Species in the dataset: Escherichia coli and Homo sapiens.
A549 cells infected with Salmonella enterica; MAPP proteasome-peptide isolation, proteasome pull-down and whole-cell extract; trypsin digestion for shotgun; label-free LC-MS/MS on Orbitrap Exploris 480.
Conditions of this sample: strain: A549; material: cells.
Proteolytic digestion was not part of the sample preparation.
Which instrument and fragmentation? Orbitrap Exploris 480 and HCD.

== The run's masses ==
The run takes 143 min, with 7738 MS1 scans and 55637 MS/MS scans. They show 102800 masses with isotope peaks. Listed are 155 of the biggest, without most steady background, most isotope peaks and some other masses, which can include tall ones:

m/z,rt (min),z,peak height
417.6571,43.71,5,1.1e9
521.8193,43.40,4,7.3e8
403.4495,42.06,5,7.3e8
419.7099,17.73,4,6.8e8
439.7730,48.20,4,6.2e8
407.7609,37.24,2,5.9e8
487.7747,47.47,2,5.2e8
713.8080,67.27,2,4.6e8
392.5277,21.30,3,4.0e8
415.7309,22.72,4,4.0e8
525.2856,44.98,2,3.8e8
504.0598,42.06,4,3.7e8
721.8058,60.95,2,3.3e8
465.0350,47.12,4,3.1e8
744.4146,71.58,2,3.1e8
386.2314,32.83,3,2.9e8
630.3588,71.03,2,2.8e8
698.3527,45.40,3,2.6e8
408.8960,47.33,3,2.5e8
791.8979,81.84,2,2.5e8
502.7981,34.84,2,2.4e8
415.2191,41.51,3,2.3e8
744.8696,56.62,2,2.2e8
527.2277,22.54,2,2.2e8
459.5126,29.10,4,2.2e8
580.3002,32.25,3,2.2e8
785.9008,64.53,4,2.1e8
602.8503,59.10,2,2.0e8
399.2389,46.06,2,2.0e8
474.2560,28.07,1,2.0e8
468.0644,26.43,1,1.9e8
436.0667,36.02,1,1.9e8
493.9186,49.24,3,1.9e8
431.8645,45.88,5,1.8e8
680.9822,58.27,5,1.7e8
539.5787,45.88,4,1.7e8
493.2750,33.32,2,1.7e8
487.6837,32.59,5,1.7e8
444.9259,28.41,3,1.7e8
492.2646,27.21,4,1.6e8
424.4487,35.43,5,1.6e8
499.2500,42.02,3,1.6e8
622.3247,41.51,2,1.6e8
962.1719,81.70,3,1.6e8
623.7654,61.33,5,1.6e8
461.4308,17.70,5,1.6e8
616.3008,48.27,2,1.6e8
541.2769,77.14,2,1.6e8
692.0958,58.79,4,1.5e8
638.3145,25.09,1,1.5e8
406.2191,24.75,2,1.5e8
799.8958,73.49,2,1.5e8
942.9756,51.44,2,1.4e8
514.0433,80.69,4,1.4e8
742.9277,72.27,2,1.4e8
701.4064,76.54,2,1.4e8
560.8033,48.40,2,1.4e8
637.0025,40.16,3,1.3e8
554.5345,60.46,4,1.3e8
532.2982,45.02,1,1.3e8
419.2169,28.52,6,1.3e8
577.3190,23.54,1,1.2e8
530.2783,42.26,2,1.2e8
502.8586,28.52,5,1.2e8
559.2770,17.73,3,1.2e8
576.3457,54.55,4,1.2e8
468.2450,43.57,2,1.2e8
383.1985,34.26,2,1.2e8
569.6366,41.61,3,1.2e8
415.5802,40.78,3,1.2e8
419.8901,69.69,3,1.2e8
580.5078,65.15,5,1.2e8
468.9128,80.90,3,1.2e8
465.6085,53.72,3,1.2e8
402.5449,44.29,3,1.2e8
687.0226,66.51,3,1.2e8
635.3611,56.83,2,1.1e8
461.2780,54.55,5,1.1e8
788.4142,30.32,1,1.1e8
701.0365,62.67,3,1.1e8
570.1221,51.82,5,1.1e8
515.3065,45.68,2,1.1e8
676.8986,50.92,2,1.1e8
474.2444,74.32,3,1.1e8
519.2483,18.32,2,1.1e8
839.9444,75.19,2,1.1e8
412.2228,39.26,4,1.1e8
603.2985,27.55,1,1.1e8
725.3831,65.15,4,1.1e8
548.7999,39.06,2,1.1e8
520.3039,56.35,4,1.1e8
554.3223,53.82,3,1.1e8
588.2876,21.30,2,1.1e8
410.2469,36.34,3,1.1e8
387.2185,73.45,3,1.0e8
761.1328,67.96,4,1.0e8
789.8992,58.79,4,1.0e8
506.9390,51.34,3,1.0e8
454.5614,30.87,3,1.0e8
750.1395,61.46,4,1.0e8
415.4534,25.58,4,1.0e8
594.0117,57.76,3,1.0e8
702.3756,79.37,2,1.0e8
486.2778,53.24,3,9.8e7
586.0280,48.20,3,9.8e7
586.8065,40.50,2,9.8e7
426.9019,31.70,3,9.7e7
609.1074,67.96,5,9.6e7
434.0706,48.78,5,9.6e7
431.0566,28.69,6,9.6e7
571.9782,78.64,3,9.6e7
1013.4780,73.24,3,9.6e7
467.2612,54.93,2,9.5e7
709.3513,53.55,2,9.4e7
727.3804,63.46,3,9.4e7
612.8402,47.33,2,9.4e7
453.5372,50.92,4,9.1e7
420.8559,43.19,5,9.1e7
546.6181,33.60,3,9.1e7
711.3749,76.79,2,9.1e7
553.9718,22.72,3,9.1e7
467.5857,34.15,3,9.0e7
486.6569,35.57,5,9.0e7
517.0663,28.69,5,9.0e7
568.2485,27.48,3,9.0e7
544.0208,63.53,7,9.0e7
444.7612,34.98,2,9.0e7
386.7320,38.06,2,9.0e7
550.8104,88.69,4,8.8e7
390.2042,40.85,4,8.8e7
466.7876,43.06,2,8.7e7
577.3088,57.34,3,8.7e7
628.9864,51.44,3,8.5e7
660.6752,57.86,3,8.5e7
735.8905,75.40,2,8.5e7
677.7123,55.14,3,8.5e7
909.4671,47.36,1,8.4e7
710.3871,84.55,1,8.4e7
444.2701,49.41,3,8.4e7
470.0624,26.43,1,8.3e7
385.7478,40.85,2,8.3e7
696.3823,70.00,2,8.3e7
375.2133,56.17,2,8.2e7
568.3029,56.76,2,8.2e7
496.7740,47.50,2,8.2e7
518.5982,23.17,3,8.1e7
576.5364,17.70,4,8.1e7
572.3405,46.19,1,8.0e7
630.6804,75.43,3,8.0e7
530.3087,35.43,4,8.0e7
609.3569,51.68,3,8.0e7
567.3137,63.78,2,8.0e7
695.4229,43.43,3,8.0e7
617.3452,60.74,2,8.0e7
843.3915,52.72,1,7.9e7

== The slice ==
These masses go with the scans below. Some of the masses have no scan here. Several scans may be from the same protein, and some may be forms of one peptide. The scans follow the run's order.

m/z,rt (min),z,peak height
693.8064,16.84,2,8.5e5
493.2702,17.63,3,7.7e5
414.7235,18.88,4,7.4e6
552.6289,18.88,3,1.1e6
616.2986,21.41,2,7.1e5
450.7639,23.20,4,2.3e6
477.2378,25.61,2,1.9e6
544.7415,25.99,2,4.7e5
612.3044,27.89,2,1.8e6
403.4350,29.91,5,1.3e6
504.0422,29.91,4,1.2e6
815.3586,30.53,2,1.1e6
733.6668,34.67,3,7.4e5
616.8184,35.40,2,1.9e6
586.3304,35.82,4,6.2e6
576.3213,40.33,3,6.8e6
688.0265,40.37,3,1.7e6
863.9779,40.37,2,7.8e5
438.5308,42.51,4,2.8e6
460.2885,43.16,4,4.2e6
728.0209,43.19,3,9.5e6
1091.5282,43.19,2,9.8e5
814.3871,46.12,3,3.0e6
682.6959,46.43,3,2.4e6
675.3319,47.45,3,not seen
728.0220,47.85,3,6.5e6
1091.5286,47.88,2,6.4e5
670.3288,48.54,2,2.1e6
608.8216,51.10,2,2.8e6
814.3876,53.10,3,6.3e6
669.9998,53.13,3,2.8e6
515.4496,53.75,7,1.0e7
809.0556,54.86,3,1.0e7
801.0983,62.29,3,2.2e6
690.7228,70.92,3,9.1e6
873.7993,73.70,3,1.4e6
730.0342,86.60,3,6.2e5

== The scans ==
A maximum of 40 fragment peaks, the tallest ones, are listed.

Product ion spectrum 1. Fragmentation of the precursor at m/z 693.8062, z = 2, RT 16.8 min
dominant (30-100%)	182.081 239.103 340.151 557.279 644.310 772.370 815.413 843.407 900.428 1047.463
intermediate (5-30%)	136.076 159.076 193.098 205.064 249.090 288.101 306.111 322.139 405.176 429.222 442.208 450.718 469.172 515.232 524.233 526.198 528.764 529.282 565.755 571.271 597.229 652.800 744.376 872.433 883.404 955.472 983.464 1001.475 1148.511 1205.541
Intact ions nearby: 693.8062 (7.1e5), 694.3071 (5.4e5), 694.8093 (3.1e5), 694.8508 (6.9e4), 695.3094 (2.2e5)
Fragment matches:
| m/z | ion |
|---|---|
| 136.076 | Y immonium |
| 159.076 | b2+ |
| 182.081 | y1+ |
| 205.064 | internal GM(ox) |
| 239.103 | y2+ |
| 249.090 | internal M(ox)T |
| 288.101 | internal GM(ox)T-H2O |
| 306.111 | internal GM(ox)T |
| 322.139 | y3-H2O+ |
| 340.151 | y3+ |
| 429.222 | b4+ |
| 442.208 | b10-NH3++ |
| 450.718 | b10++ |
| 469.172 | y4-H2O+ |
| 515.232 | b11-H2O++ |
| 524.233 | b11++ |
| 526.198 | y5-H2O+ |
| 529.282 | a6+ |
| 557.279 | b6+ |
| 565.755 | b12-H2O++ |
| 597.229 | y6-H2O+ |
| 644.310 | b7+ |
| 744.376 | a8+ |
| 772.370 | b8+ |
| 815.413 | a9+ |
| 843.407 | b9+ |
| 872.433 | a10+ |
| 883.404 | b10-NH3+ |
| 900.428 | b10+ |
| 983.464 | b11-CH4SO+ |
| 1047.463 | b11+ |
| 1148.511 | b12+ |
| 1205.541 | b13+ |
Best match: GTNRGASQAGM(ox)TGY (very high)

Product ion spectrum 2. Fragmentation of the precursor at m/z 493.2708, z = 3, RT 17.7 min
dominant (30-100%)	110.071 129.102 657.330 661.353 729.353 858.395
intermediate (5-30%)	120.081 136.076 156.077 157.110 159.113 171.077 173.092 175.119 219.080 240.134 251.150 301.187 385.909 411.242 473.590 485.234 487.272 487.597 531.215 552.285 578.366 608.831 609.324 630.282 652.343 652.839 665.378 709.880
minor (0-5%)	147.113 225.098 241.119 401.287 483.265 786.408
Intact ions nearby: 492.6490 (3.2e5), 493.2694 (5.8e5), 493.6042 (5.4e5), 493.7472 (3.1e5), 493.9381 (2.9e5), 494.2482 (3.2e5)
Fragment matches:
| m/z | ion |
|---|---|
| 157.110 | y1-H2O+ |
| 175.119 | y1+ |
| 411.242 | b7++ |
| 487.272 | p-H2O+++ |
| 487.597 | p-NH3+++ |
| 552.285 | b5+ |
| 608.831 | b11++ |
| 652.343 | b12++ |
| 652.839 | y12-NH3++ |
| 657.330 | y6+ |
| 661.353 | y12++ |
| 665.378 | b6+ |
Best match: RPSPNLRPSPNSR (very high)

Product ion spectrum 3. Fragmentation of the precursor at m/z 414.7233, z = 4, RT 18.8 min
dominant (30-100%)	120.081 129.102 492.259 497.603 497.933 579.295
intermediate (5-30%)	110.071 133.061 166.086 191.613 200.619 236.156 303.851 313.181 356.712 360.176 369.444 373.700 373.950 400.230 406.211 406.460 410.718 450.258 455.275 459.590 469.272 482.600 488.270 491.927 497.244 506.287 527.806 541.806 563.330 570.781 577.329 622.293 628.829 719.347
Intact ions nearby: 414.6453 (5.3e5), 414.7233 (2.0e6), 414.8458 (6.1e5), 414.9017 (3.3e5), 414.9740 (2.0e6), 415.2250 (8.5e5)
Fragment matches:
| m/z | ion |
|---|---|
| 120.081 | F immonium |
| 166.086 | y1+ |
| 191.613 | b3-H2O++ |
| 200.619 | b3++ |
| 313.181 | b8+++ |
| 356.712 | b6++ |
| 360.176 | y6++ |
| 400.230 | b3+ |
| 459.590 | b12+++ |
| 469.272 | b8++ |
| 497.603 | b13+++ |
| 497.933 | b13+++ M+1 |
| 570.781 | y10-NH3++ |
| 579.295 | y10++ |
| 622.293 | y5+ |
| 628.829 | y11++ |
| 719.347 | y6+ |
Best match: RKDVGRPQPGRENF (very high)

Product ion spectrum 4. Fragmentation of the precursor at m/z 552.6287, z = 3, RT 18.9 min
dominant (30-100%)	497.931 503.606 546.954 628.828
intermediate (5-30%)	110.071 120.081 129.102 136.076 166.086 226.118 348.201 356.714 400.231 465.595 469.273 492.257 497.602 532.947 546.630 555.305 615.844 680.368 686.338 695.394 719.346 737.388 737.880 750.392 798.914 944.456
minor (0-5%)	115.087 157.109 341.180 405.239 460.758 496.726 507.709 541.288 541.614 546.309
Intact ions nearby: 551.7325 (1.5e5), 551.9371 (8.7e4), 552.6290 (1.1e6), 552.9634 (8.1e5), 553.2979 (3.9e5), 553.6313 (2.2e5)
The same neutral mass as scan 3, in a different charge state and at about the same time. The peaks in common include scan 3's b3+, b6++, b8++, y1+, y6+ and y11++.
Fragment matches:
| m/z | ion |
|---|---|
| 120.081 | F immonium |
| 166.086 | y1+ |
| 226.118 | internal PQ |
| 348.201 | b6-NH3++ |
| 356.714 | b6++ |
| 400.231 | b3+ |
| 405.239 | b7++ |
| 460.758 | b8-NH3++ |
| 469.273 | b8++ |
| 546.309 | b10++ |
| 546.630 | p-H2O+++ |
| 546.954 | p-NH3+++ |
| 615.844 | b11-NH3++ |
| 628.828 | y11++ |
| 680.368 | b12-NH3++ |
| 686.338 | y12++ |
| 695.394 | b6-NH3+ |
| 719.346 | y6+ |
| 737.388 | b13-NH3++ |
| 750.392 | y13++ |
| 944.456 | y8+ |
Best match: RKDVGRPQPGRENF (very high)

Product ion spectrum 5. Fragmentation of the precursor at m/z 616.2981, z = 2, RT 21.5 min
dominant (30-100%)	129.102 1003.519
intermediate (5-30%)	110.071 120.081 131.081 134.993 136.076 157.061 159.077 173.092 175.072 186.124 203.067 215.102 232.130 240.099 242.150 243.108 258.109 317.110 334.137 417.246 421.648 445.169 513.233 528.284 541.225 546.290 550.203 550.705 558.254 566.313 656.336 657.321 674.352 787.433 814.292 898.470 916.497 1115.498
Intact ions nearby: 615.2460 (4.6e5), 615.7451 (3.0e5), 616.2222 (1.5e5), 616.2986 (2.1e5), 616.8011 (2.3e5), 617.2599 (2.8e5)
Fragment matches:
| m/z | ion |
|---|---|
| 175.072 | a2+ |
| 203.067 | b2+ |
| 215.102 | y2-NH3+ |
| 232.130 | y2+ |
| 317.110 | b3+ |
| 417.246 | y4+ |
| 445.169 | b4+ |
| 528.284 | y5-H2O+ |
| 541.225 | b5-NH3+ |
| 546.290 | y5+ |
| 558.254 | b5+ |
| 656.336 | y6-H2O+ |
| 657.321 | y6-NH3+ |
| 674.352 | y6+ |
| 787.433 | y7+ |
| 898.470 | y8-NH3+ |
Best match: SDNQLQEGKNV (very high)

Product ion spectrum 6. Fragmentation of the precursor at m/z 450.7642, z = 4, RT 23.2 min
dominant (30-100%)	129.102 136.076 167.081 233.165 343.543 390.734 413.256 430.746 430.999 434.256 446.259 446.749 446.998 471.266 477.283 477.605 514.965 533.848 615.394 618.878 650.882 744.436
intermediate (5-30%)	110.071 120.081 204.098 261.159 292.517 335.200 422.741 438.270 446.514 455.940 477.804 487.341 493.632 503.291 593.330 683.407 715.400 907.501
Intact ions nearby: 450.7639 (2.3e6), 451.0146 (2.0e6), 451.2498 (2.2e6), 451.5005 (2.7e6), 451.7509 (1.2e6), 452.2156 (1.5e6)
Fragment matches:
| m/z | ion |
|---|---|
| 136.076 | Y immonium |
| 390.734 | b7++ |
| 438.270 | b8-H2O++ |
| 446.259 | p-H2O++++ |
| 446.514 | p-H2O++++ M+1 |
| 477.605 | y13+++ |
| 487.341 | y4+ |
| 593.330 | b10++ |
| 615.394 | y6+ |
| 744.436 | y7+ |
| 907.501 | y8+ |
Best match: RRGANPKIYEGAARKL (high)

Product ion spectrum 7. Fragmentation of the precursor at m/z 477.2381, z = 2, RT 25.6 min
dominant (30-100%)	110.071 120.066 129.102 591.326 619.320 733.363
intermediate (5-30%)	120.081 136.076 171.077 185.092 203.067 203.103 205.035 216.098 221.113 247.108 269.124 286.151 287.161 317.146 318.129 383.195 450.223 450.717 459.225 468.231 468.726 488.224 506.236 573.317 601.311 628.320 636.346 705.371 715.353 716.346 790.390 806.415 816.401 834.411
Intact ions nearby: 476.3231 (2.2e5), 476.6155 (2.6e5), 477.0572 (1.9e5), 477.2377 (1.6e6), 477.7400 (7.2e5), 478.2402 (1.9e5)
Fragment matches:
| m/z | ion |
|---|---|
| 120.066 | y1+ |
| 136.076 | Y immonium |
| 203.103 | y2-H2O+ |
| 216.098 | internal NT |
| 221.113 | y2+ |
| 269.124 | b2-NH3+ |
| 286.151 | b2+ |
| 317.146 | y3-H2O+ |
| 318.129 | y3-NH3+ |
| 468.231 | p-H2O++ |
| 468.726 | p-NH3++ |
| 488.224 | b4-H2O+ |
| 506.236 | b4+ |
| 591.326 | a5+ |
| 601.311 | b5-H2O+ |
| 619.320 | b5+ |
| 705.371 | a6+ |
| 715.353 | b6-H2O+ |
| 733.363 | b6+ |
| 806.415 | y7-H2O+ |
| 816.401 | b7-H2O+ |
| 834.411 | b7+ |
Best match: ERYGINTT (very high)

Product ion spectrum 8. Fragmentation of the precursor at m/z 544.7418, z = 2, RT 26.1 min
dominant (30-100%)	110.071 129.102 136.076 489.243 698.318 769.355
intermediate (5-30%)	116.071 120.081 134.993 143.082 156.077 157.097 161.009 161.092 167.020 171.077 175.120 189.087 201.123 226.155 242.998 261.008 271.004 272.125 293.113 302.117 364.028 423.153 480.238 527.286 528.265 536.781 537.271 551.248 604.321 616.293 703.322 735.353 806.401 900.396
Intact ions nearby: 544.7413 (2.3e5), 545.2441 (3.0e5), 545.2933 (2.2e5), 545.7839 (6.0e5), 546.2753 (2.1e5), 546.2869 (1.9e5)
Fragment matches:
| m/z | ion |
|---|---|
| 120.081 | F immonium |
| 161.092 | a2+ |
| 171.077 | b2-H2O+ |
| 189.087 | b2+ |
| 302.117 | b3-H2O+ |
| 423.153 | y3+ |
| 551.248 | y4+ |
| 698.318 | y5+ |
| 769.355 | y6+ |
| 900.396 | y7+ |
Best match: STMAFKQM(ox)E (very high)

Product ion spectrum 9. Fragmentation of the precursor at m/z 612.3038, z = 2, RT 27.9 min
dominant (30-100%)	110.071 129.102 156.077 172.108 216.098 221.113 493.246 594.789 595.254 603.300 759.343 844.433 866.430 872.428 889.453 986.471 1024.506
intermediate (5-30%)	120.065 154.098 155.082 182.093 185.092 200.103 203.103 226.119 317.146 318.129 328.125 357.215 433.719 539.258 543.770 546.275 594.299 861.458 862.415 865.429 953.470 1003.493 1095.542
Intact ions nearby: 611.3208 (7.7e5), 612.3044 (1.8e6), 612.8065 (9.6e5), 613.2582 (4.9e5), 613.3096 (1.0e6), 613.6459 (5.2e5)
Compared with scan 7, this peptide measures about 270.13 Da heavier. Shared peaks include that scan's y1+ and y2+. Shifted by that mass: scan 7's b5+ to 889.453 (b8+ here), b6+ to 1003.493 (b9+ here).
Fragment matches:
| m/z | ion |
|---|---|
| 120.065 | y1+ |
| 172.108 | a2+ |
| 182.093 | b2-H2O+ |
| 200.103 | b2+ |
| 203.103 | y2-H2O+ |
| 216.098 | internal NT |
| 221.113 | y2+ |
| 317.146 | y3-H2O+ |
| 318.129 | y3-NH3+ |
| 493.246 | b9-H2O++ |
| 539.258 | b5-NH3+ |
| 543.770 | b10-H2O++ |
| 603.300 | p-H2O++ |
| 759.343 | b7-NH3+ |
| 861.458 | a8+ |
| 872.428 | b8-NH3+ |
| 889.453 | b8+ |
| 953.470 | y8+ |
| 986.471 | b9-NH3+ |
| 1003.493 | b9+ |
| 1024.506 | y9+ |
| 1095.542 | y10+ |
Best match: QAAERYGINTT (very high)

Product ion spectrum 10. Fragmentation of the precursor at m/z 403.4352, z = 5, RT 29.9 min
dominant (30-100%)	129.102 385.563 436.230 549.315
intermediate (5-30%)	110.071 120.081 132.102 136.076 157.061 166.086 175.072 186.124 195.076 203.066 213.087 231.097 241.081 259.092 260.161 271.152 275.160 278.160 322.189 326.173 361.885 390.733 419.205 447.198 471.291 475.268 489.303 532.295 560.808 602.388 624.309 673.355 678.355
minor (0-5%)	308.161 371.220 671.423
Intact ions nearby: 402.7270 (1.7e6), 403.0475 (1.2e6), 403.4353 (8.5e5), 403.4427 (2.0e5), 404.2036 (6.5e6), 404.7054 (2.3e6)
Fragment matches:
| m/z | ion |
|---|---|
| 136.076 | Y immonium |
| 278.160 | b5++ |
| 390.733 | b7++ |
| 560.808 | y10++ |
Best match: RRGANPKIYEGAARKLNV (low)

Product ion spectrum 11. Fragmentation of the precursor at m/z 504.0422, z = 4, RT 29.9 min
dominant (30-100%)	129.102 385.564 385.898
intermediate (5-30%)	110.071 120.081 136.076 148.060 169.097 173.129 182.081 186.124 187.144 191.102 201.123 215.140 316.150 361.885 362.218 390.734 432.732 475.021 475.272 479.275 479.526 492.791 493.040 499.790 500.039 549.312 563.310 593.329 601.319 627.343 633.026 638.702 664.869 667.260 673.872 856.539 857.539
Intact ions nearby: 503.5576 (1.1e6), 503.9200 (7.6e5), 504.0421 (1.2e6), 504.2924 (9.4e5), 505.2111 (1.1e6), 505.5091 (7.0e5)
Fragment matches:
| m/z | ion |
|---|---|
| 136.076 | Y immonium |
| 390.734 | b7++ |
| 479.275 | y9++ |
| 499.790 | p-NH3++++ |
| 500.039 | p-NH3++++ M+1 |
| 593.329 | b10++ |
Best match: RRGANPKIYEGAARKLNV (low)

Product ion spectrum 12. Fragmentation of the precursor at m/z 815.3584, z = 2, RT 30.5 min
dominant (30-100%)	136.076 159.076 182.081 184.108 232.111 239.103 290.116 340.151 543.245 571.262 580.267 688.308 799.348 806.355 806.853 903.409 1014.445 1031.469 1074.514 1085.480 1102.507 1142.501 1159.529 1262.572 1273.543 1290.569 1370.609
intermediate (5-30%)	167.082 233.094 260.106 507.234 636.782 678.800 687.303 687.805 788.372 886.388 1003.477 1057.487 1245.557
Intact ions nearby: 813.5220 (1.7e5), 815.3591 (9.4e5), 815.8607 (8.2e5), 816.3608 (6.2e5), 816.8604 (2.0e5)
Relative to scan 1, the neutral mass is about 243.10 Da heavier. Shared peaks include scan 1's y1+, y2+ and y3+. Shifted by that mass: that scan's b11+ to 1290.569 (b13+ here).
Fragment matches:
| m/z | ion |
|---|---|
| 136.076 | Y immonium |
| 159.076 | internal GT |
| 182.081 | y1+ |
| 232.111 | a2+ |
| 233.094 | internal MT |
| 239.103 | y2+ |
| 260.106 | b2+ |
| 290.116 | internal MGT |
| 340.151 | y3+ |
| 507.234 | b10-H2O++ |
| 543.245 | b11-NH3++ |
| 571.262 | b12-H2O++ |
| 580.267 | b12++ |
| 636.782 | b13-H2O++ |
| 687.303 | b14-H2O++ |
| 687.805 | b14-NH3++ |
| 688.308 | b14-NH3++ M+1 |
| 799.348 | b8-NH3+ |
| 806.355 | p-H2O++ |
| 806.853 | p-NH3++ |
| 886.388 | b9-NH3+ |
| 903.409 | b9+ |
| 1003.477 | a10+ |
| 1014.445 | b10-NH3+ |
| 1031.469 | b10+ |
| 1074.514 | a11+ |
| 1085.480 | b11-NH3+ |
| 1102.507 | b11+ |
| 1142.501 | b12-NH3+ |
| 1159.529 | b12+ |
| 1262.572 | a13+ |
| 1273.543 | b13-NH3+ |
| 1290.569 | b13+ |
| 1370.609 | y14+ |
Best match: QMGTNRGASQAGMTGY (very high)

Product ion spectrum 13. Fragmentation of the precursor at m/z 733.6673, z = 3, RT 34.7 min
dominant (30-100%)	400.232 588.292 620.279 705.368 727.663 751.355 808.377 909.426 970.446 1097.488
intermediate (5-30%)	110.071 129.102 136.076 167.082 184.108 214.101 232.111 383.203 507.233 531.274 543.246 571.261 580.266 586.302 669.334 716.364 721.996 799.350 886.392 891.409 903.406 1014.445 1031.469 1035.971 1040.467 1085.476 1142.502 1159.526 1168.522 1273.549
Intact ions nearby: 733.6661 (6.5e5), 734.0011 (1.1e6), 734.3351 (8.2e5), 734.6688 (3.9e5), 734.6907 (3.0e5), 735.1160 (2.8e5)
Against scan 12, the neutral mass is about 569.28 Da heavier. Recurring here: scan 12's b9+, b10+, b12+ and b12++. Moved by the same mass: that scan's y1+ to 751.355 (y6+ here), y2+ to 808.377 (y7+ here), y3+ to 909.426 (y8+ here).
Fragment matches:
| m/z | ion |
|---|---|
| 136.076 | Y immonium |
| 232.111 | a2+ |
| 383.203 | y3-NH3+ |
| 400.232 | y3+ |
| 507.233 | b10-H2O++ |
| 531.274 | y4+ |
| 543.246 | b11-NH3++ |
| 571.261 | y5-NH3+ |
| 580.266 | b12++ |
| 588.292 | y5+ |
| 727.663 | p-H2O+++ |
| 751.355 | y6+ |
| 799.350 | b8-NH3+ |
| 808.377 | y7+ |
| 886.392 | b9-NH3+ |
| 891.409 | y17++ |
| 903.406 | b9+ |
| 909.426 | y8+ |
| 970.446 | y19++ |
| 1014.445 | b10-NH3+ |
| 1031.469 | b10+ |
| 1035.971 | y20++ |
| 1040.467 | y9+ |
| 1085.476 | b11-NH3+ |
| 1097.488 | y10+ |
| 1142.502 | b12-NH3+ |
| 1159.526 | b12+ |
| 1168.522 | y11+ |
| 1273.549 | b13-NH3+ |
Best match: QMGTNRGASQAGMTGYGMPRQ (very high)

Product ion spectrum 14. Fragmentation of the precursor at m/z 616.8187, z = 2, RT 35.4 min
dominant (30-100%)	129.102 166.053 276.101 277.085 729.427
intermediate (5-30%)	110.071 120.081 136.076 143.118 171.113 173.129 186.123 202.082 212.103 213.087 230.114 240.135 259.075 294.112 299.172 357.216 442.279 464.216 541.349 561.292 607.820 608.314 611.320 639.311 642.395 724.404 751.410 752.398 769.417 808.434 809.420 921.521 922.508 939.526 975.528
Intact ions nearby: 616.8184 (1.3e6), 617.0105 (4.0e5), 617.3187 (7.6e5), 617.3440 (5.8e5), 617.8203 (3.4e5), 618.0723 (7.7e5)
Fragment matches:
| m/z | ion |
|---|---|
| 166.053 | y1+ |
| 230.114 | a2+ |
| 276.101 | y2-H2O+ |
| 277.085 | y2-NH3+ |
| 294.112 | y2+ |
| 299.172 | internal GLQ |
| 464.216 | y4+ |
| 639.311 | b6-NH3+ |
| 751.410 | b7-H2O+ |
| 752.398 | b7-NH3+ |
| 769.417 | b7+ |
| 808.434 | b8-H2O+ |
| 809.420 | b8-NH3+ |
| 921.521 | b9-H2O+ |
| 939.526 | b9+ |
| 975.528 | y9+ |
Best match: QEGKNVIGLQM(ox) (high)

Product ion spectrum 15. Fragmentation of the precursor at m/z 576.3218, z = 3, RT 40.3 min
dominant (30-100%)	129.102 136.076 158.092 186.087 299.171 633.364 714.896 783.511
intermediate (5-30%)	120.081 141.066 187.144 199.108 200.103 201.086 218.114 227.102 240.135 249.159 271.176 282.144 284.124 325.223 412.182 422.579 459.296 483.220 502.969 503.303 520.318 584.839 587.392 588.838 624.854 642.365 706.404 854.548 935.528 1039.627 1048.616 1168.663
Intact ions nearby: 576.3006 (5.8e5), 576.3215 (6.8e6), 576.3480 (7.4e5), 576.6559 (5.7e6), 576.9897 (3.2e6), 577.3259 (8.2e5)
Fragment matches:
| m/z | ion |
|---|---|
| 136.076 | Y immonium |
| 158.092 | a2+ |
| 186.087 | b2+ |
| 199.108 | internal PE-CO |
| 200.103 | y2-H2O+ |
| 201.086 | y2-NH3+ |
| 218.114 | y2+ |
| 227.102 | internal PE |
| 271.176 | a3+ |
| 282.144 | b3-NH3+ |
| 284.124 | internal PEG |
| 299.171 | b3+ |
| 325.223 | internal PVK |
| 412.182 | internal PEGQ |
| 459.296 | y4+ |
| 483.220 | internal PEGQA |
| 520.318 | y10++ |
| 584.839 | y11++ |
| 587.392 | y5+ |
| 624.854 | y12-NH3++ |
| 633.364 | y12++ |
| 714.896 | y13++ |
| 783.511 | y7+ |
| 854.548 | y8+ |
| 1039.627 | y10+ |
| 1168.663 | y11+ |
Best match: NALYPEGQAPVKKIQA (very high)

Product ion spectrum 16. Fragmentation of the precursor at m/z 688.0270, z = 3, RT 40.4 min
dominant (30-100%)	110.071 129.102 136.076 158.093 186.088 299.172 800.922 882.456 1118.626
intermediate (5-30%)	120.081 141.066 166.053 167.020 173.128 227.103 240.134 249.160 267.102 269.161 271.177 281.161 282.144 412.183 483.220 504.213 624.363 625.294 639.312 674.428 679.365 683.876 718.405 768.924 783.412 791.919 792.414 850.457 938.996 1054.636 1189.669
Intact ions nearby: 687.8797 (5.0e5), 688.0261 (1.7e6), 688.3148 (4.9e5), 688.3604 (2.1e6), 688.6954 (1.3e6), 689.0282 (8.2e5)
Compared with scan 15, the neutral mass is about 335.12 Da heavier. Recurring here: that scan's b2+ and b3+. Moved by the same mass, divided by the ion's charge: that scan's y7+ to 1118.626 (y10+ here), y8+ to 1189.669 (y11+ here), y12++ to 800.922 (y15++ here), y13++ to 882.456 (y16++ here).
Fragment matches:
| m/z | ion |
|---|---|
| 136.076 | Y immonium |
| 158.093 | a2+ |
| 166.053 | y1+ |
| 186.088 | b2+ |
| 227.103 | internal PE |
| 267.102 | y2+ |
| 271.177 | a3+ |
| 281.161 | b3-H2O+ |
| 282.144 | b3-NH3+ |
| 299.172 | b3+ |
| 412.183 | internal PEGQ |
| 483.220 | internal PEGQA |
| 679.365 | y13-NH3++ |
| 768.924 | y15-CH4SO++ |
| 791.919 | y15-H2O++ |
| 792.414 | y15-NH3++ |
| 800.922 | y15++ |
| 850.457 | y16-CH4SO++ |
| 882.456 | y16++ |
| 938.996 | y17++ |
| 1118.626 | y10+ |
| 1189.669 | y11+ |
Best match: NALYPEGQAPVKKIQASTM(ox) (high)

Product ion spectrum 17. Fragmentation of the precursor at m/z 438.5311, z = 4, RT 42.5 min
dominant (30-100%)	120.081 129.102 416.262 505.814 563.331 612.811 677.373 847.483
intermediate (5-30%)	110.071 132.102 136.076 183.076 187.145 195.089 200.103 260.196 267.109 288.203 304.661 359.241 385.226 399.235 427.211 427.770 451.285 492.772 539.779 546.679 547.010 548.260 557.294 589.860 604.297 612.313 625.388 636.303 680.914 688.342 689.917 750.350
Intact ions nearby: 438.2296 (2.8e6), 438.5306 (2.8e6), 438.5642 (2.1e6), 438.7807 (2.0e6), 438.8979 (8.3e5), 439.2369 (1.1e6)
Fragment matches:
| m/z | ion |
|---|---|
| 132.102 | y1+ |
| 187.145 | y3++ |
| 260.196 | y2+ |
| 385.226 | b6++ |
| 505.814 | b8++ |
| 589.860 | b10++ |
| 680.914 | b12-H2O++ |
| 689.917 | b12++ |
Best match: RSLRQQIKPAVTIKL (high)
Likely interfering peptide: AQEHGLNFQRL, charge 3, m/z 438.23; its peaks: b2+ 200.103, y2+ 288.203, y3+ 416.262, y4+ 563.331, y5+ 677.373, b7+ 750.350, y7+ 847.483

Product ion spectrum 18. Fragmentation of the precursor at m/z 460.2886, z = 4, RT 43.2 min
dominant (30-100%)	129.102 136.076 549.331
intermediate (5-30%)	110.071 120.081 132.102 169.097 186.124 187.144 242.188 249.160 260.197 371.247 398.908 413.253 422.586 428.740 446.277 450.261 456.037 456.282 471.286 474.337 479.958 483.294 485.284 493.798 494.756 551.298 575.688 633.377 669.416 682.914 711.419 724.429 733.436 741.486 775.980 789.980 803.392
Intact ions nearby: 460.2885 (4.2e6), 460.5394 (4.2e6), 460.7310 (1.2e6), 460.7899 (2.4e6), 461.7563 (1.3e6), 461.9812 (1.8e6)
Relative to scan 17, the neutral mass is about 87.03 Da heavier. Shared peaks include scan 17's y1+, y2+ and y3++. Shifted by that mass, divided by the ion's charge: that scan's b6++ to 428.740 (b7++ here), b8++ to 549.331 (b9++ here), b10++ to 633.377 (b11++ here), b12++ to 733.436 (b13++ here).
Fragment matches:
| m/z | ion |
|---|---|
| 132.102 | y1+ |
| 187.144 | y3++ |
| 242.188 | y2-H2O+ |
| 260.197 | y2+ |
| 371.247 | y7++ |
| 398.908 | b10+++ |
| 422.586 | b11+++ |
| 428.740 | b7++ |
| 456.037 | p-NH3++++ |
| 485.284 | b8++ |
| 549.331 | b9++ |
| 633.377 | b11++ |
| 682.914 | b12++ |
| 724.429 | b13-H2O++ |
| 733.436 | b13++ |
| 741.486 | y7+ |
| 789.980 | b14++ |
Best match: SRSLRQQIKPAVTIKL (very high)

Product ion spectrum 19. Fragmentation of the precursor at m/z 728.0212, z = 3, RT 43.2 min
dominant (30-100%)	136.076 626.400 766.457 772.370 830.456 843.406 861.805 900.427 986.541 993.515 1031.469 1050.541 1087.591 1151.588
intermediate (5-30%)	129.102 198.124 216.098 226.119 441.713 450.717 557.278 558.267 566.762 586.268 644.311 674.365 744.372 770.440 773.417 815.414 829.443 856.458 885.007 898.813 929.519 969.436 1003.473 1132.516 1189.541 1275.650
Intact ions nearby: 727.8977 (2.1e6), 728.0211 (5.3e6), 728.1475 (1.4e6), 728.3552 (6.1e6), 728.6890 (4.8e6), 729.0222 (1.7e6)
Against scan 1, this peptide measures about 795.44 Da heavier. Shared peaks include scan 1's b6+, b7+, b8+, b9+, b10+ and b10++.
Fragment matches:
| m/z | ion |
|---|---|
| 136.076 | Y immonium |
| 216.098 | internal TN |
| 441.713 | b10-H2O++ |
| 450.717 | b10++ |
| 557.278 | b6+ |
| 566.762 | b12++ |
| 586.268 | b13-H2O++ |
| 626.400 | y5+ |
| 644.311 | b7+ |
| 744.372 | a8+ |
| 766.457 | y7-CH4SO+ |
| 772.370 | b8+ |
| 815.414 | a9+ |
| 830.456 | y7+ |
| 843.406 | b9+ |
| 900.427 | b10+ |
| 929.519 | y8-CH4SO+ |
| 969.436 | b19++ |
| 986.541 | y9-CH4SO+ |
| 993.515 | y8+ |
| 1003.473 | a11+ |
| 1031.469 | b11+ |
| 1050.541 | y9+ |
| 1087.591 | y10-CH4SO+ |
| 1132.516 | b12+ |
| 1151.588 | y10+ |
| 1189.541 | b13+ |
| 1275.650 | y12-CH4SO+ |
Best match: GTNRGASQAGMTGYGM(ox)PRQIL (very high)

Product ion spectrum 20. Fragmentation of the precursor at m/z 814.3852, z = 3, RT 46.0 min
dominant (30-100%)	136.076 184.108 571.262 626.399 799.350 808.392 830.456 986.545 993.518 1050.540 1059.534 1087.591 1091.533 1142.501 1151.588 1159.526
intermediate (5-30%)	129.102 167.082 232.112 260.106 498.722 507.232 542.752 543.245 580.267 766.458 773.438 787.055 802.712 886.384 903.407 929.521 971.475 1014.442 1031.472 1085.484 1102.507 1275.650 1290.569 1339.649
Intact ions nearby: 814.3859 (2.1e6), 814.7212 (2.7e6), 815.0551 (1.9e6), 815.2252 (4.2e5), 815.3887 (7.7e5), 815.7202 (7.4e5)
Relative to scan 19, this peptide measures about 259.09 Da heavier. Shared peaks include scan 19's y5+, y7+, y8+, y9+ and y10+. Shifted by that mass, divided by the ion's charge: scan 19's b7+ to 903.407 (b9+ here), b8+ to 1031.472 (b10+ here), b9+ to 1102.507 (b11+ here), b10+ to 1159.526 (b12+ here), b10++ to 580.267 (b12++ here).
Fragment matches:
| m/z | ion |
|---|---|
| 136.076 | Y immonium |
| 232.112 | a2+ |
| 260.106 | b2+ |
| 507.232 | b10-H2O++ |
| 542.752 | b11-H2O++ |
| 543.245 | b11-NH3++ |
| 571.262 | b12-H2O++ |
| 580.267 | b12++ |
| 626.399 | y5+ |
| 766.458 | y7-CH4SO+ |
| 773.438 | y6+ |
| 799.350 | b8-NH3+ |
| 808.392 | p-H2O+++ |
| 830.456 | y7+ |
| 886.384 | b9-NH3+ |
| 903.407 | b9+ |
| 929.521 | y8-CH4SO+ |
| 986.545 | y9-CH4SO+ |
| 993.518 | y8+ |
| 1014.442 | b10-NH3+ |
| 1031.472 | b10+ |
| 1050.540 | y9+ |
| 1059.534 | y21-CH4SO++ |
| 1085.484 | b11-NH3+ |
| 1087.591 | y10-CH4SO+ |
| 1091.533 | y21++ |
| 1102.507 | b11+ |
| 1142.501 | b12-NH3+ |
| 1151.588 | y10+ |
| 1159.526 | b12+ |
| 1275.650 | y12-CH4SO+ |
| 1290.569 | b13+ |
| 1339.649 | y12+ |
Best match: QMGTNRGASQAGMTGYGM(ox)PRQIL (very high)

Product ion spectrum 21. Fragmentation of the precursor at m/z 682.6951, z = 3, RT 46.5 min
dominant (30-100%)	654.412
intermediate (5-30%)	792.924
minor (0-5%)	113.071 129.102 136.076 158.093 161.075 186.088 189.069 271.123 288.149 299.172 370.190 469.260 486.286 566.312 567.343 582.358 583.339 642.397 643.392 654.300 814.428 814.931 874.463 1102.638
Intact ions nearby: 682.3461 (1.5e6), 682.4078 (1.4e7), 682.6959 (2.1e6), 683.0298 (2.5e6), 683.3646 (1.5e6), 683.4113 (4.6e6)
Compared with scan 16, this peptide measures about 16.00 Da lighter. Shared peaks include that scan's b2+ and b3+. Shifted by that mass, divided by the ion's charge: that scan's y10+ to 1102.638, y15++ to 792.924, y16++ to 874.463.
Fragment matches:
| m/z | ion |
|---|---|
| 136.076 | Y immonium |
| 158.093 | a2+ |
| 186.088 | b2+ |
| 299.172 | b3+ |
| 792.924 | y15++ |
| 874.463 | y16++ |
| 1102.638 | y10+ |
Best match: NALYPEGQAPVKKIQASTM (low)

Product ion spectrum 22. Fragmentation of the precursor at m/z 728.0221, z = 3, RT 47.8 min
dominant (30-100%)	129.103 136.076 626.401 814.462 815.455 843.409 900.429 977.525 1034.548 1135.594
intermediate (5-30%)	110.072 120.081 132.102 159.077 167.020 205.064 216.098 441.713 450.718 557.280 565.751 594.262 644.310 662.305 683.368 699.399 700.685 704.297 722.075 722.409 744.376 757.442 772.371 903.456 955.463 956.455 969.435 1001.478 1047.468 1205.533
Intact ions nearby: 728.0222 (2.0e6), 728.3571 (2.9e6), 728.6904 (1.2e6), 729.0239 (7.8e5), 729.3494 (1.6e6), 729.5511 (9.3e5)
Same precursor as scan 19, but 5 min later. A modification may sit on another residue here, which would move the fragments between the two sites. The peaks in common include scan 19's b6+, b7+, b8+, b9+, b10+, b10++, b19++ and y5+.
Fragment matches:
| m/z | ion |
|---|---|
| 132.102 | y1+ |
| 136.076 | Y immonium |
| 159.077 | b2+ |
| 205.064 | internal GM(ox) |
| 216.098 | internal TN |
| 441.713 | b10-H2O++ |
| 450.718 | b10++ |
| 557.280 | b6+ |
| 565.751 | b12-H2O++ |
| 594.262 | b13-H2O++ |
| 626.401 | y5+ |
| 644.310 | b7+ |
| 744.376 | a8+ |
| 757.442 | y6+ |
| 772.371 | b8+ |
| 814.462 | y7+ |
| 843.409 | b9+ |
| 900.429 | b10+ |
| 969.435 | b19++ |
| 977.525 | y8+ |
| 1034.548 | y9+ |
| 1047.468 | b11+ |
| 1135.594 | y10+ |
| 1205.533 | b13+ |
Best match: GTNRGASQAGM(ox)TGYGMPRQIL (very high)

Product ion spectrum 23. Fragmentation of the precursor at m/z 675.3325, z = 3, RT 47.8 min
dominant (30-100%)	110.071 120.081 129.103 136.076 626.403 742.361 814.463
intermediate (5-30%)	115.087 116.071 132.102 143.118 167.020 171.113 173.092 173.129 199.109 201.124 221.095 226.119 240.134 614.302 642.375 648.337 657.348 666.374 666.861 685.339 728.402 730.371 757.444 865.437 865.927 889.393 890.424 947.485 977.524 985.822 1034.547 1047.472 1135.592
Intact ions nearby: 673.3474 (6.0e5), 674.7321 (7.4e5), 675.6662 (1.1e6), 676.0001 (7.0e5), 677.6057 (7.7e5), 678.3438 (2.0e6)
Compared with scan 19, the neutral mass is about 158.07 Da lighter. Recurring here: scan 19's y5+. Shifted by that mass: that scan's b8+ to 614.302 (b6+ here), b9+ to 685.339 (b7+ here), b10+ to 742.361 (b8+ here).
Fragment matches:
| m/z | ion |
|---|---|
| 132.102 | y1+ |
| 136.076 | Y immonium |
| 614.302 | b6+ |
| 626.403 | y5+ |
| 657.348 | a7+ |
| 685.339 | b7+ |
| 742.361 | b8+ |
| 757.444 | y6+ |
| 814.463 | y7+ |
| 889.393 | b9+ |
| 977.524 | y8+ |
| 1034.547 | y9+ |
| 1047.472 | b11+ |
| 1135.592 | y10+ |
Best match: NRGASQAGM(ox)TGYGMPRQIL (very high)

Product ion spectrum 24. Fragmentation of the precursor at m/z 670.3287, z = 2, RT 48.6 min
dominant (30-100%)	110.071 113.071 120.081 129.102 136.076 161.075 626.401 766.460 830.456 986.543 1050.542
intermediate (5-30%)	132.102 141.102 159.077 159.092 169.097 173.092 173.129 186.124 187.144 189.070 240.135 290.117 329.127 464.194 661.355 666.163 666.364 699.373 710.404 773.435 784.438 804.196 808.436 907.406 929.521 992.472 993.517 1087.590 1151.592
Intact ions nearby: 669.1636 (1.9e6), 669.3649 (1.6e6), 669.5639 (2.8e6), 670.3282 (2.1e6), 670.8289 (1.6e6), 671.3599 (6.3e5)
Relative to scan 19, the neutral mass is about 842.40 Da lighter. Shared peaks include scan 19's y5+, y7+, y8+, y9+ and y10+. Moved by the same mass: that scan's b11+ to 189.070 (b2+ here), b12+ to 290.117 (b3+ here).
Fragment matches:
| m/z | ion |
|---|---|
| 132.102 | y1+ |
| 136.076 | Y immonium |
| 159.077 | internal TG |
| 161.075 | a2+ |
| 189.070 | b2+ |
| 290.117 | b3+ |
| 329.127 | b4-H2O+ |
| 626.401 | y5+ |
| 766.460 | y7-CH4SO+ |
| 773.435 | y6+ |
| 830.456 | y7+ |
| 929.521 | y8-CH4SO+ |
| 986.543 | y9-CH4SO+ |
| 993.517 | y8+ |
| 1050.542 | y9+ |
| 1087.590 | y10-CH4SO+ |
| 1151.592 | y10+ |
Best match: GMTGYGM(ox)PRQIL (very high)

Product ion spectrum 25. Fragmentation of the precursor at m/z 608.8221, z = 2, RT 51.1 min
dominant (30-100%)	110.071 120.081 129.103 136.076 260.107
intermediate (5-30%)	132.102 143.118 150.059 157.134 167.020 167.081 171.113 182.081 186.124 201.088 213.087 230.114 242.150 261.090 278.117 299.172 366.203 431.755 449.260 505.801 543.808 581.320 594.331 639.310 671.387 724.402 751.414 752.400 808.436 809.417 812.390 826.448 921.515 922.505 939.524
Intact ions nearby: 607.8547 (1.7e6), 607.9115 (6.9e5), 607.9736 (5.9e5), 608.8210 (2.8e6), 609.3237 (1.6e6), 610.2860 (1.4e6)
Relative to scan 14, this peptide measures about 15.99 Da lighter. Shared peaks include that scan's b9+. Moved by the same mass: scan 14's y1+ to 150.059, y2+ to 278.117.
Fragment matches:
| m/z | ion |
|---|---|
| 150.059 | y1+ |
| 230.114 | a2+ |
| 260.107 | y2-H2O+ |
| 261.090 | y2-NH3+ |
| 278.117 | y2+ |
| 299.172 | internal GLQ |
| 639.310 | b6-NH3+ |
| 751.414 | b7-H2O+ |
| 752.400 | b7-NH3+ |
| 808.436 | b8-H2O+ |
| 809.417 | b8-NH3+ |
| 826.448 | b8+ |
| 921.515 | b9-H2O+ |
| 922.505 | b9-NH3+ |
| 939.524 | b9+ |
Best match: QEGKNVIGLQM (high)

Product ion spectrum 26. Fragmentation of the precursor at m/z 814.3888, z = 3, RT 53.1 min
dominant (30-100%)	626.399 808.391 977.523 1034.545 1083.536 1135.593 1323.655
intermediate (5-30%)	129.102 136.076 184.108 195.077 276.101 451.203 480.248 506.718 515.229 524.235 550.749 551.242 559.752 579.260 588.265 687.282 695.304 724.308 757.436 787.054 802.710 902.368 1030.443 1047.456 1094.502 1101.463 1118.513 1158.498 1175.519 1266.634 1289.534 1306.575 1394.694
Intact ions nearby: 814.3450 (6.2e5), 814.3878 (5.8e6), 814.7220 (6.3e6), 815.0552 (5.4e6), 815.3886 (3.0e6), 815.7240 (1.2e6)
Relative to scan 22, the neutral mass is about 259.10 Da heavier. Shared peaks include that scan's y5+, y6+, y8+, y9+ and y10+. Shifted by that mass: that scan's b11+ to 1306.575 (b13+ here).
Fragment matches:
| m/z | ion |
|---|---|
| 136.076 | Y immonium |
| 276.101 | b2+ |
| 451.203 | b9-H2O++ |
| 515.229 | b10-H2O++ |
| 524.235 | b10++ |
| 550.749 | b11-H2O++ |
| 551.242 | b11-NH3++ |
| 559.752 | b11++ |
| 579.260 | b12-H2O++ |
| 588.265 | b12++ |
| 626.399 | y5+ |
| 687.282 | b6-NH3+ |
| 695.304 | b14-H2O++ |
| 724.308 | b15-NH3++ |
| 757.436 | y6+ |
| 808.391 | p-H2O+++ |
| 977.523 | y8+ |
| 1030.443 | b10-NH3+ |
| 1034.545 | y9+ |
| 1047.456 | b10+ |
| 1083.536 | y21++ |
| 1135.593 | y10+ |
| 1158.498 | b12-NH3+ |
| 1175.519 | b12+ |
| 1266.634 | y11+ |
| 1289.534 | b13-NH3+ |
| 1306.575 | b13+ |
| 1323.655 | y12+ |
| 1394.694 | y13+ |
Best match: QM(ox)GTNRGASQAGMTGYGMPRQIL (high)

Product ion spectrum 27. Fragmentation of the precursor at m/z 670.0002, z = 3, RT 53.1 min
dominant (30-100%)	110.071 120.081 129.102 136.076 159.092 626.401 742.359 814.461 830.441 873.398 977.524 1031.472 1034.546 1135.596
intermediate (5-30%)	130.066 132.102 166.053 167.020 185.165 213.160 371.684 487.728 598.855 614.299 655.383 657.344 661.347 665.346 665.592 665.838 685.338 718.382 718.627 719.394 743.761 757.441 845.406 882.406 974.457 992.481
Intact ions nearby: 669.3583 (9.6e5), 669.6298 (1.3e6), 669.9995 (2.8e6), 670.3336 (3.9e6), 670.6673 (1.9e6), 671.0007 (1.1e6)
Relative to scan 23, the neutral mass is about 16.00 Da lighter. The peaks in common include scan 23's b8+, y1+, y5+, y6+, y7+, y8+, y9+ and y10+. Shifted by that mass: scan 23's b9+ to 873.398, b11+ to 1031.472.
Fragment matches:
| m/z | ion |
|---|---|
| 132.102 | y1+ |
| 136.076 | Y immonium |
| 371.684 | b8++ |
| 487.728 | b10++ |
| 614.299 | b6+ |
| 626.401 | y5+ |
| 657.344 | a7+ |
| 685.338 | b7+ |
| 742.359 | b8+ |
| 757.441 | y6+ |
| 814.461 | y7+ |
| 845.406 | a9+ |
| 873.398 | b9+ |
| 882.406 | b17++ |
| 974.457 | b10+ |
| 977.524 | y8+ |
| 1031.472 | b11+ |
| 1034.546 | y9+ |
| 1135.596 | y10+ |
Best match: NRGASQAGMTGYGMPRQIL (very high)

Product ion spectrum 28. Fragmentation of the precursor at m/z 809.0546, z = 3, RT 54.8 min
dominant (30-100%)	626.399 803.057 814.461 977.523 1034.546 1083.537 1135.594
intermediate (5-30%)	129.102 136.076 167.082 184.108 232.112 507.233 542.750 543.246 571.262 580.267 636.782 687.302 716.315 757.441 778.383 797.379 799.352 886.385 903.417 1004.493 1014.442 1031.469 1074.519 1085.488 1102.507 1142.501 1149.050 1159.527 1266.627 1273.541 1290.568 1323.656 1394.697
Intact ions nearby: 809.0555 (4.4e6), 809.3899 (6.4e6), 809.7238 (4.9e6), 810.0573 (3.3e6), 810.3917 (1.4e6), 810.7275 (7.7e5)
Relative to scan 20, the neutral mass is about 15.99 Da lighter. The peaks in common include that scan's b9+, b10+, b11+, b12+, b12++, b13+ and y5+. Shifted by that mass: scan 20's y6+ to 757.441, y7+ to 814.461, y8+ to 977.523, y9+ to 1034.546, y10+ to 1135.594.
Fragment matches:
| m/z | ion |
|---|---|
| 136.076 | Y immonium |
| 232.112 | a2+ |
| 507.233 | b10-H2O++ |
| 542.750 | b11-H2O++ |
| 543.246 | b11-NH3++ |
| 571.262 | b12-H2O++ |
| 580.267 | b12++ |
| 626.399 | y5+ |
| 636.782 | b13-H2O++ |
| 687.302 | b14-H2O++ |
| 716.315 | b15-NH3++ |
| 757.441 | y6+ |
| 799.352 | b8-NH3+ |
| 803.057 | p-H2O+++ |
| 814.461 | y7+ |
| 886.385 | b9-NH3+ |
| 903.417 | b9+ |
| 977.523 | y8+ |
| 1004.493 | y19++ |
| 1014.442 | b10-NH3+ |
| 1031.469 | b10+ |
| 1034.546 | y9+ |
| 1074.519 | y21-H2O++ |
| 1083.537 | y21++ |
| 1085.488 | b11-NH3+ |
| 1102.507 | b11+ |
| 1135.594 | y10+ |
| 1142.501 | b12-NH3+ |
| 1149.050 | y22++ |
| 1159.527 | b12+ |
| 1266.627 | y11+ |
| 1273.541 | b13-NH3+ |
| 1290.568 | b13+ |
| 1323.656 | y12+ |
| 1394.697 | y13+ |
Best match: QMGTNRGASQAGMTGYGMPRQIL (very high)

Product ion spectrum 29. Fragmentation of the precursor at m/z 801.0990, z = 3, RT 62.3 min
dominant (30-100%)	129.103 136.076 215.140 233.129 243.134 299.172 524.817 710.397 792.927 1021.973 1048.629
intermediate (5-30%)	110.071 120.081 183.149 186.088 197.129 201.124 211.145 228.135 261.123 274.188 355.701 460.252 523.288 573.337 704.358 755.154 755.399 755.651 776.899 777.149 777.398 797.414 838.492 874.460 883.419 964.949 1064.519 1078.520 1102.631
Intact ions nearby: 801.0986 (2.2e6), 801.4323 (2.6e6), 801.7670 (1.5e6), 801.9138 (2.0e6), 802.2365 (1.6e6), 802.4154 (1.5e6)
Fragment matches:
| m/z | ion |
|---|---|
| 136.076 | Y immonium |
| 215.140 | a2+ |
| 243.134 | b2+ |
| 299.172 | internal INA |
| 523.288 | b5-H2O+ |
| 792.927 | y15++ |
| 874.460 | y16++ |
| 1102.631 | y10+ |
Best match: ELINALYPEGQAPVKKIQASTM (low)

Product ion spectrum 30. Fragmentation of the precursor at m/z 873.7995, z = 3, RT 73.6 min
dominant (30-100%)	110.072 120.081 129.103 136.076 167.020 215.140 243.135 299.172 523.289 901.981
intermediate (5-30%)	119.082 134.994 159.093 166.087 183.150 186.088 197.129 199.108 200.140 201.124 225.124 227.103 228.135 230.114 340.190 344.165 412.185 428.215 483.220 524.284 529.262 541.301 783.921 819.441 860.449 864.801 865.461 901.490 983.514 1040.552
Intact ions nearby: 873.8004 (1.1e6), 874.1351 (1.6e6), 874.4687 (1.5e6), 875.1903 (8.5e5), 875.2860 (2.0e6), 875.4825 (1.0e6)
Fragment matches:
| m/z | ion |
|---|---|
| 120.081 | F immonium |
| 136.076 | Y immonium |
| 166.087 | y1+ |
| 215.140 | a2+ |
| 225.124 | b2-H2O+ |
| 243.135 | b2+ |
| 299.172 | internal INA |
| 412.185 | internal PEGQ |
| 483.220 | internal PEGQA |
| 523.289 | b5-H2O+ |
| 541.301 | b5+ |
| 901.981 | y17++ |
| 983.514 | y18++ |
Best match: ELINALYPEGQAPVKKIQASTMAF (low)

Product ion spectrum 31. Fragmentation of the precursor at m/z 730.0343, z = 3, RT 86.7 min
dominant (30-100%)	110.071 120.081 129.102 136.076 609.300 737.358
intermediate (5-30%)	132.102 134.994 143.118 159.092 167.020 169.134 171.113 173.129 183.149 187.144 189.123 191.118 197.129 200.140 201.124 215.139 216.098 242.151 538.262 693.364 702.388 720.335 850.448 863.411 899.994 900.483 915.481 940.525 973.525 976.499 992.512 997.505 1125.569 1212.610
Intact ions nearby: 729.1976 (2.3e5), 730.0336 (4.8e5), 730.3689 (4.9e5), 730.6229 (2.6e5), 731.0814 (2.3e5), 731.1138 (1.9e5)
Fragment matches:
| m/z | ion |
|---|---|
| 120.081 | F immonium |
| 136.076 | Y immonium |
| 173.129 | internal IS-CO |
| 191.118 | a2+ |
| 201.124 | internal IS |
| 216.098 | internal SQ |
| 242.151 | internal QI |
| 538.262 | y4+ |
| 609.300 | y5+ |
| 720.335 | y6-NH3+ |
| 737.358 | y6+ |
| 850.448 | y7+ |
| 863.411 | b7+ |
| 976.499 | b8+ |
| 997.505 | y8+ |
| 1125.569 | y9+ |
| 1212.610 | y10+ |
Best match: AFKQMEQISQFLQAAERY (high)

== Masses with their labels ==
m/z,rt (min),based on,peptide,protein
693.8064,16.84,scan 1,GTNRGASQAGM(ox)TGY,TAGLN2
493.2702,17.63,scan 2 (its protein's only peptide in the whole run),RPSPNLRPSPNSR,MAGED1 (rests on one peptide)
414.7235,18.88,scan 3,RKDVGRPQPGRENF,TAGLN2
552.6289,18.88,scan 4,RKDVGRPQPGRENF,TAGLN2
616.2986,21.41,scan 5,SDNQLQEGKNV,TAGLN2
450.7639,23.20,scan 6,RRGANPKIYEGAARKL,COMMD2
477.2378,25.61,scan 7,ERYGINTT,TAGLN2
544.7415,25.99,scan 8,STMAFKQM(ox)E,TAGLN2
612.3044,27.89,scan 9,QAAERYGINTT,TAGLN2
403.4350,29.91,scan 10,RRGANPKIYEGAARKLNV (uncertain),"COMMD2, if the peptide is right"
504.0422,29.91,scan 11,RRGANPKIYEGAARKLNV (uncertain),"COMMD2, if the peptide is right"
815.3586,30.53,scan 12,QMGTNRGASQAGMTGY,TAGLN2
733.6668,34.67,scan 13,QMGTNRGASQAGMTGYGMPRQ,TAGLN2
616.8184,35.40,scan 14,QEGKNVIGLQM(ox),TAGLN2
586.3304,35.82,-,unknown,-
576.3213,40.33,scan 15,NALYPEGQAPVKKIQA,TAGLN2
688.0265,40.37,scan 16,NALYPEGQAPVKKIQASTM(ox),TAGLN2
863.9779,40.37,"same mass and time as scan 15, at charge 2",NALYPEGQAPVKKIQA,TAGLN2
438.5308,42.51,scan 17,RSLRQQIKPAVTIKL,COMMD2
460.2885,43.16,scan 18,SRSLRQQIKPAVTIKL,COMMD2
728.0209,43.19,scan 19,GTNRGASQAGMTGYGM(ox)PRQIL,TAGLN2
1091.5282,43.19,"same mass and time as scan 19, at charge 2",GTNRGASQAGMTGYGM(ox)PRQIL,TAGLN2
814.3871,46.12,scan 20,QMGTNRGASQAGMTGYGM(ox)PRQIL,TAGLN2
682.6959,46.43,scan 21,NALYPEGQAPVKKIQASTM (uncertain),"TAGLN2, if the peptide is right"
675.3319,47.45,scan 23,NRGASQAGM(ox)TGYGMPRQIL,TAGLN2
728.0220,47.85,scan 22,GTNRGASQAGM(ox)TGYGMPRQIL,TAGLN2
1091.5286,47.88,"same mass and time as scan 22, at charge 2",GTNRGASQAGM(ox)TGYGMPRQIL,TAGLN2
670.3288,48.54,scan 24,GMTGYGM(ox)PRQIL,TAGLN2
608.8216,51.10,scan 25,QEGKNVIGLQM,TAGLN2
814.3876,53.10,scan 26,QM(ox)GTNRGASQAGMTGYGMPRQIL,TAGLN2
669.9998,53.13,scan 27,NRGASQAGMTGYGMPRQIL,TAGLN2
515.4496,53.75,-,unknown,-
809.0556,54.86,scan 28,QMGTNRGASQAGMTGYGMPRQIL,TAGLN2
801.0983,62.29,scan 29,ELINALYPEGQAPVKKIQASTM (uncertain),"TAGLN2, if the peptide is right"
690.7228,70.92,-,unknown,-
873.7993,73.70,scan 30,ELINALYPEGQAPVKKIQASTMAF (uncertain),"TAGLN2, if the peptide is right"
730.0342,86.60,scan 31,AFKQMEQISQFLQAAERY,TAGLN2

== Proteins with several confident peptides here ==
- Scans 1, 3, 4, 5, 7, 8, 9, 12, 13, 14, 15, 16, 19, 20, 22, 23, 24, 25, 26, 27, 28 and 31: 16 peptides of Transgelin-2 (TAGLN2, P37802). These scans cover residues 39-52, 67-108 and 163-199 of its 199 residues. Scans 21, 29 and 30 may belong here too.
- Scans 6, 17 and 18: 3 peptides of COMM domain-containing protein 2 (COMMD2, Q86X83). These scans cover residues 36-51 and 137-152 of its 199 residues. Scans 10 and 11 may belong here too.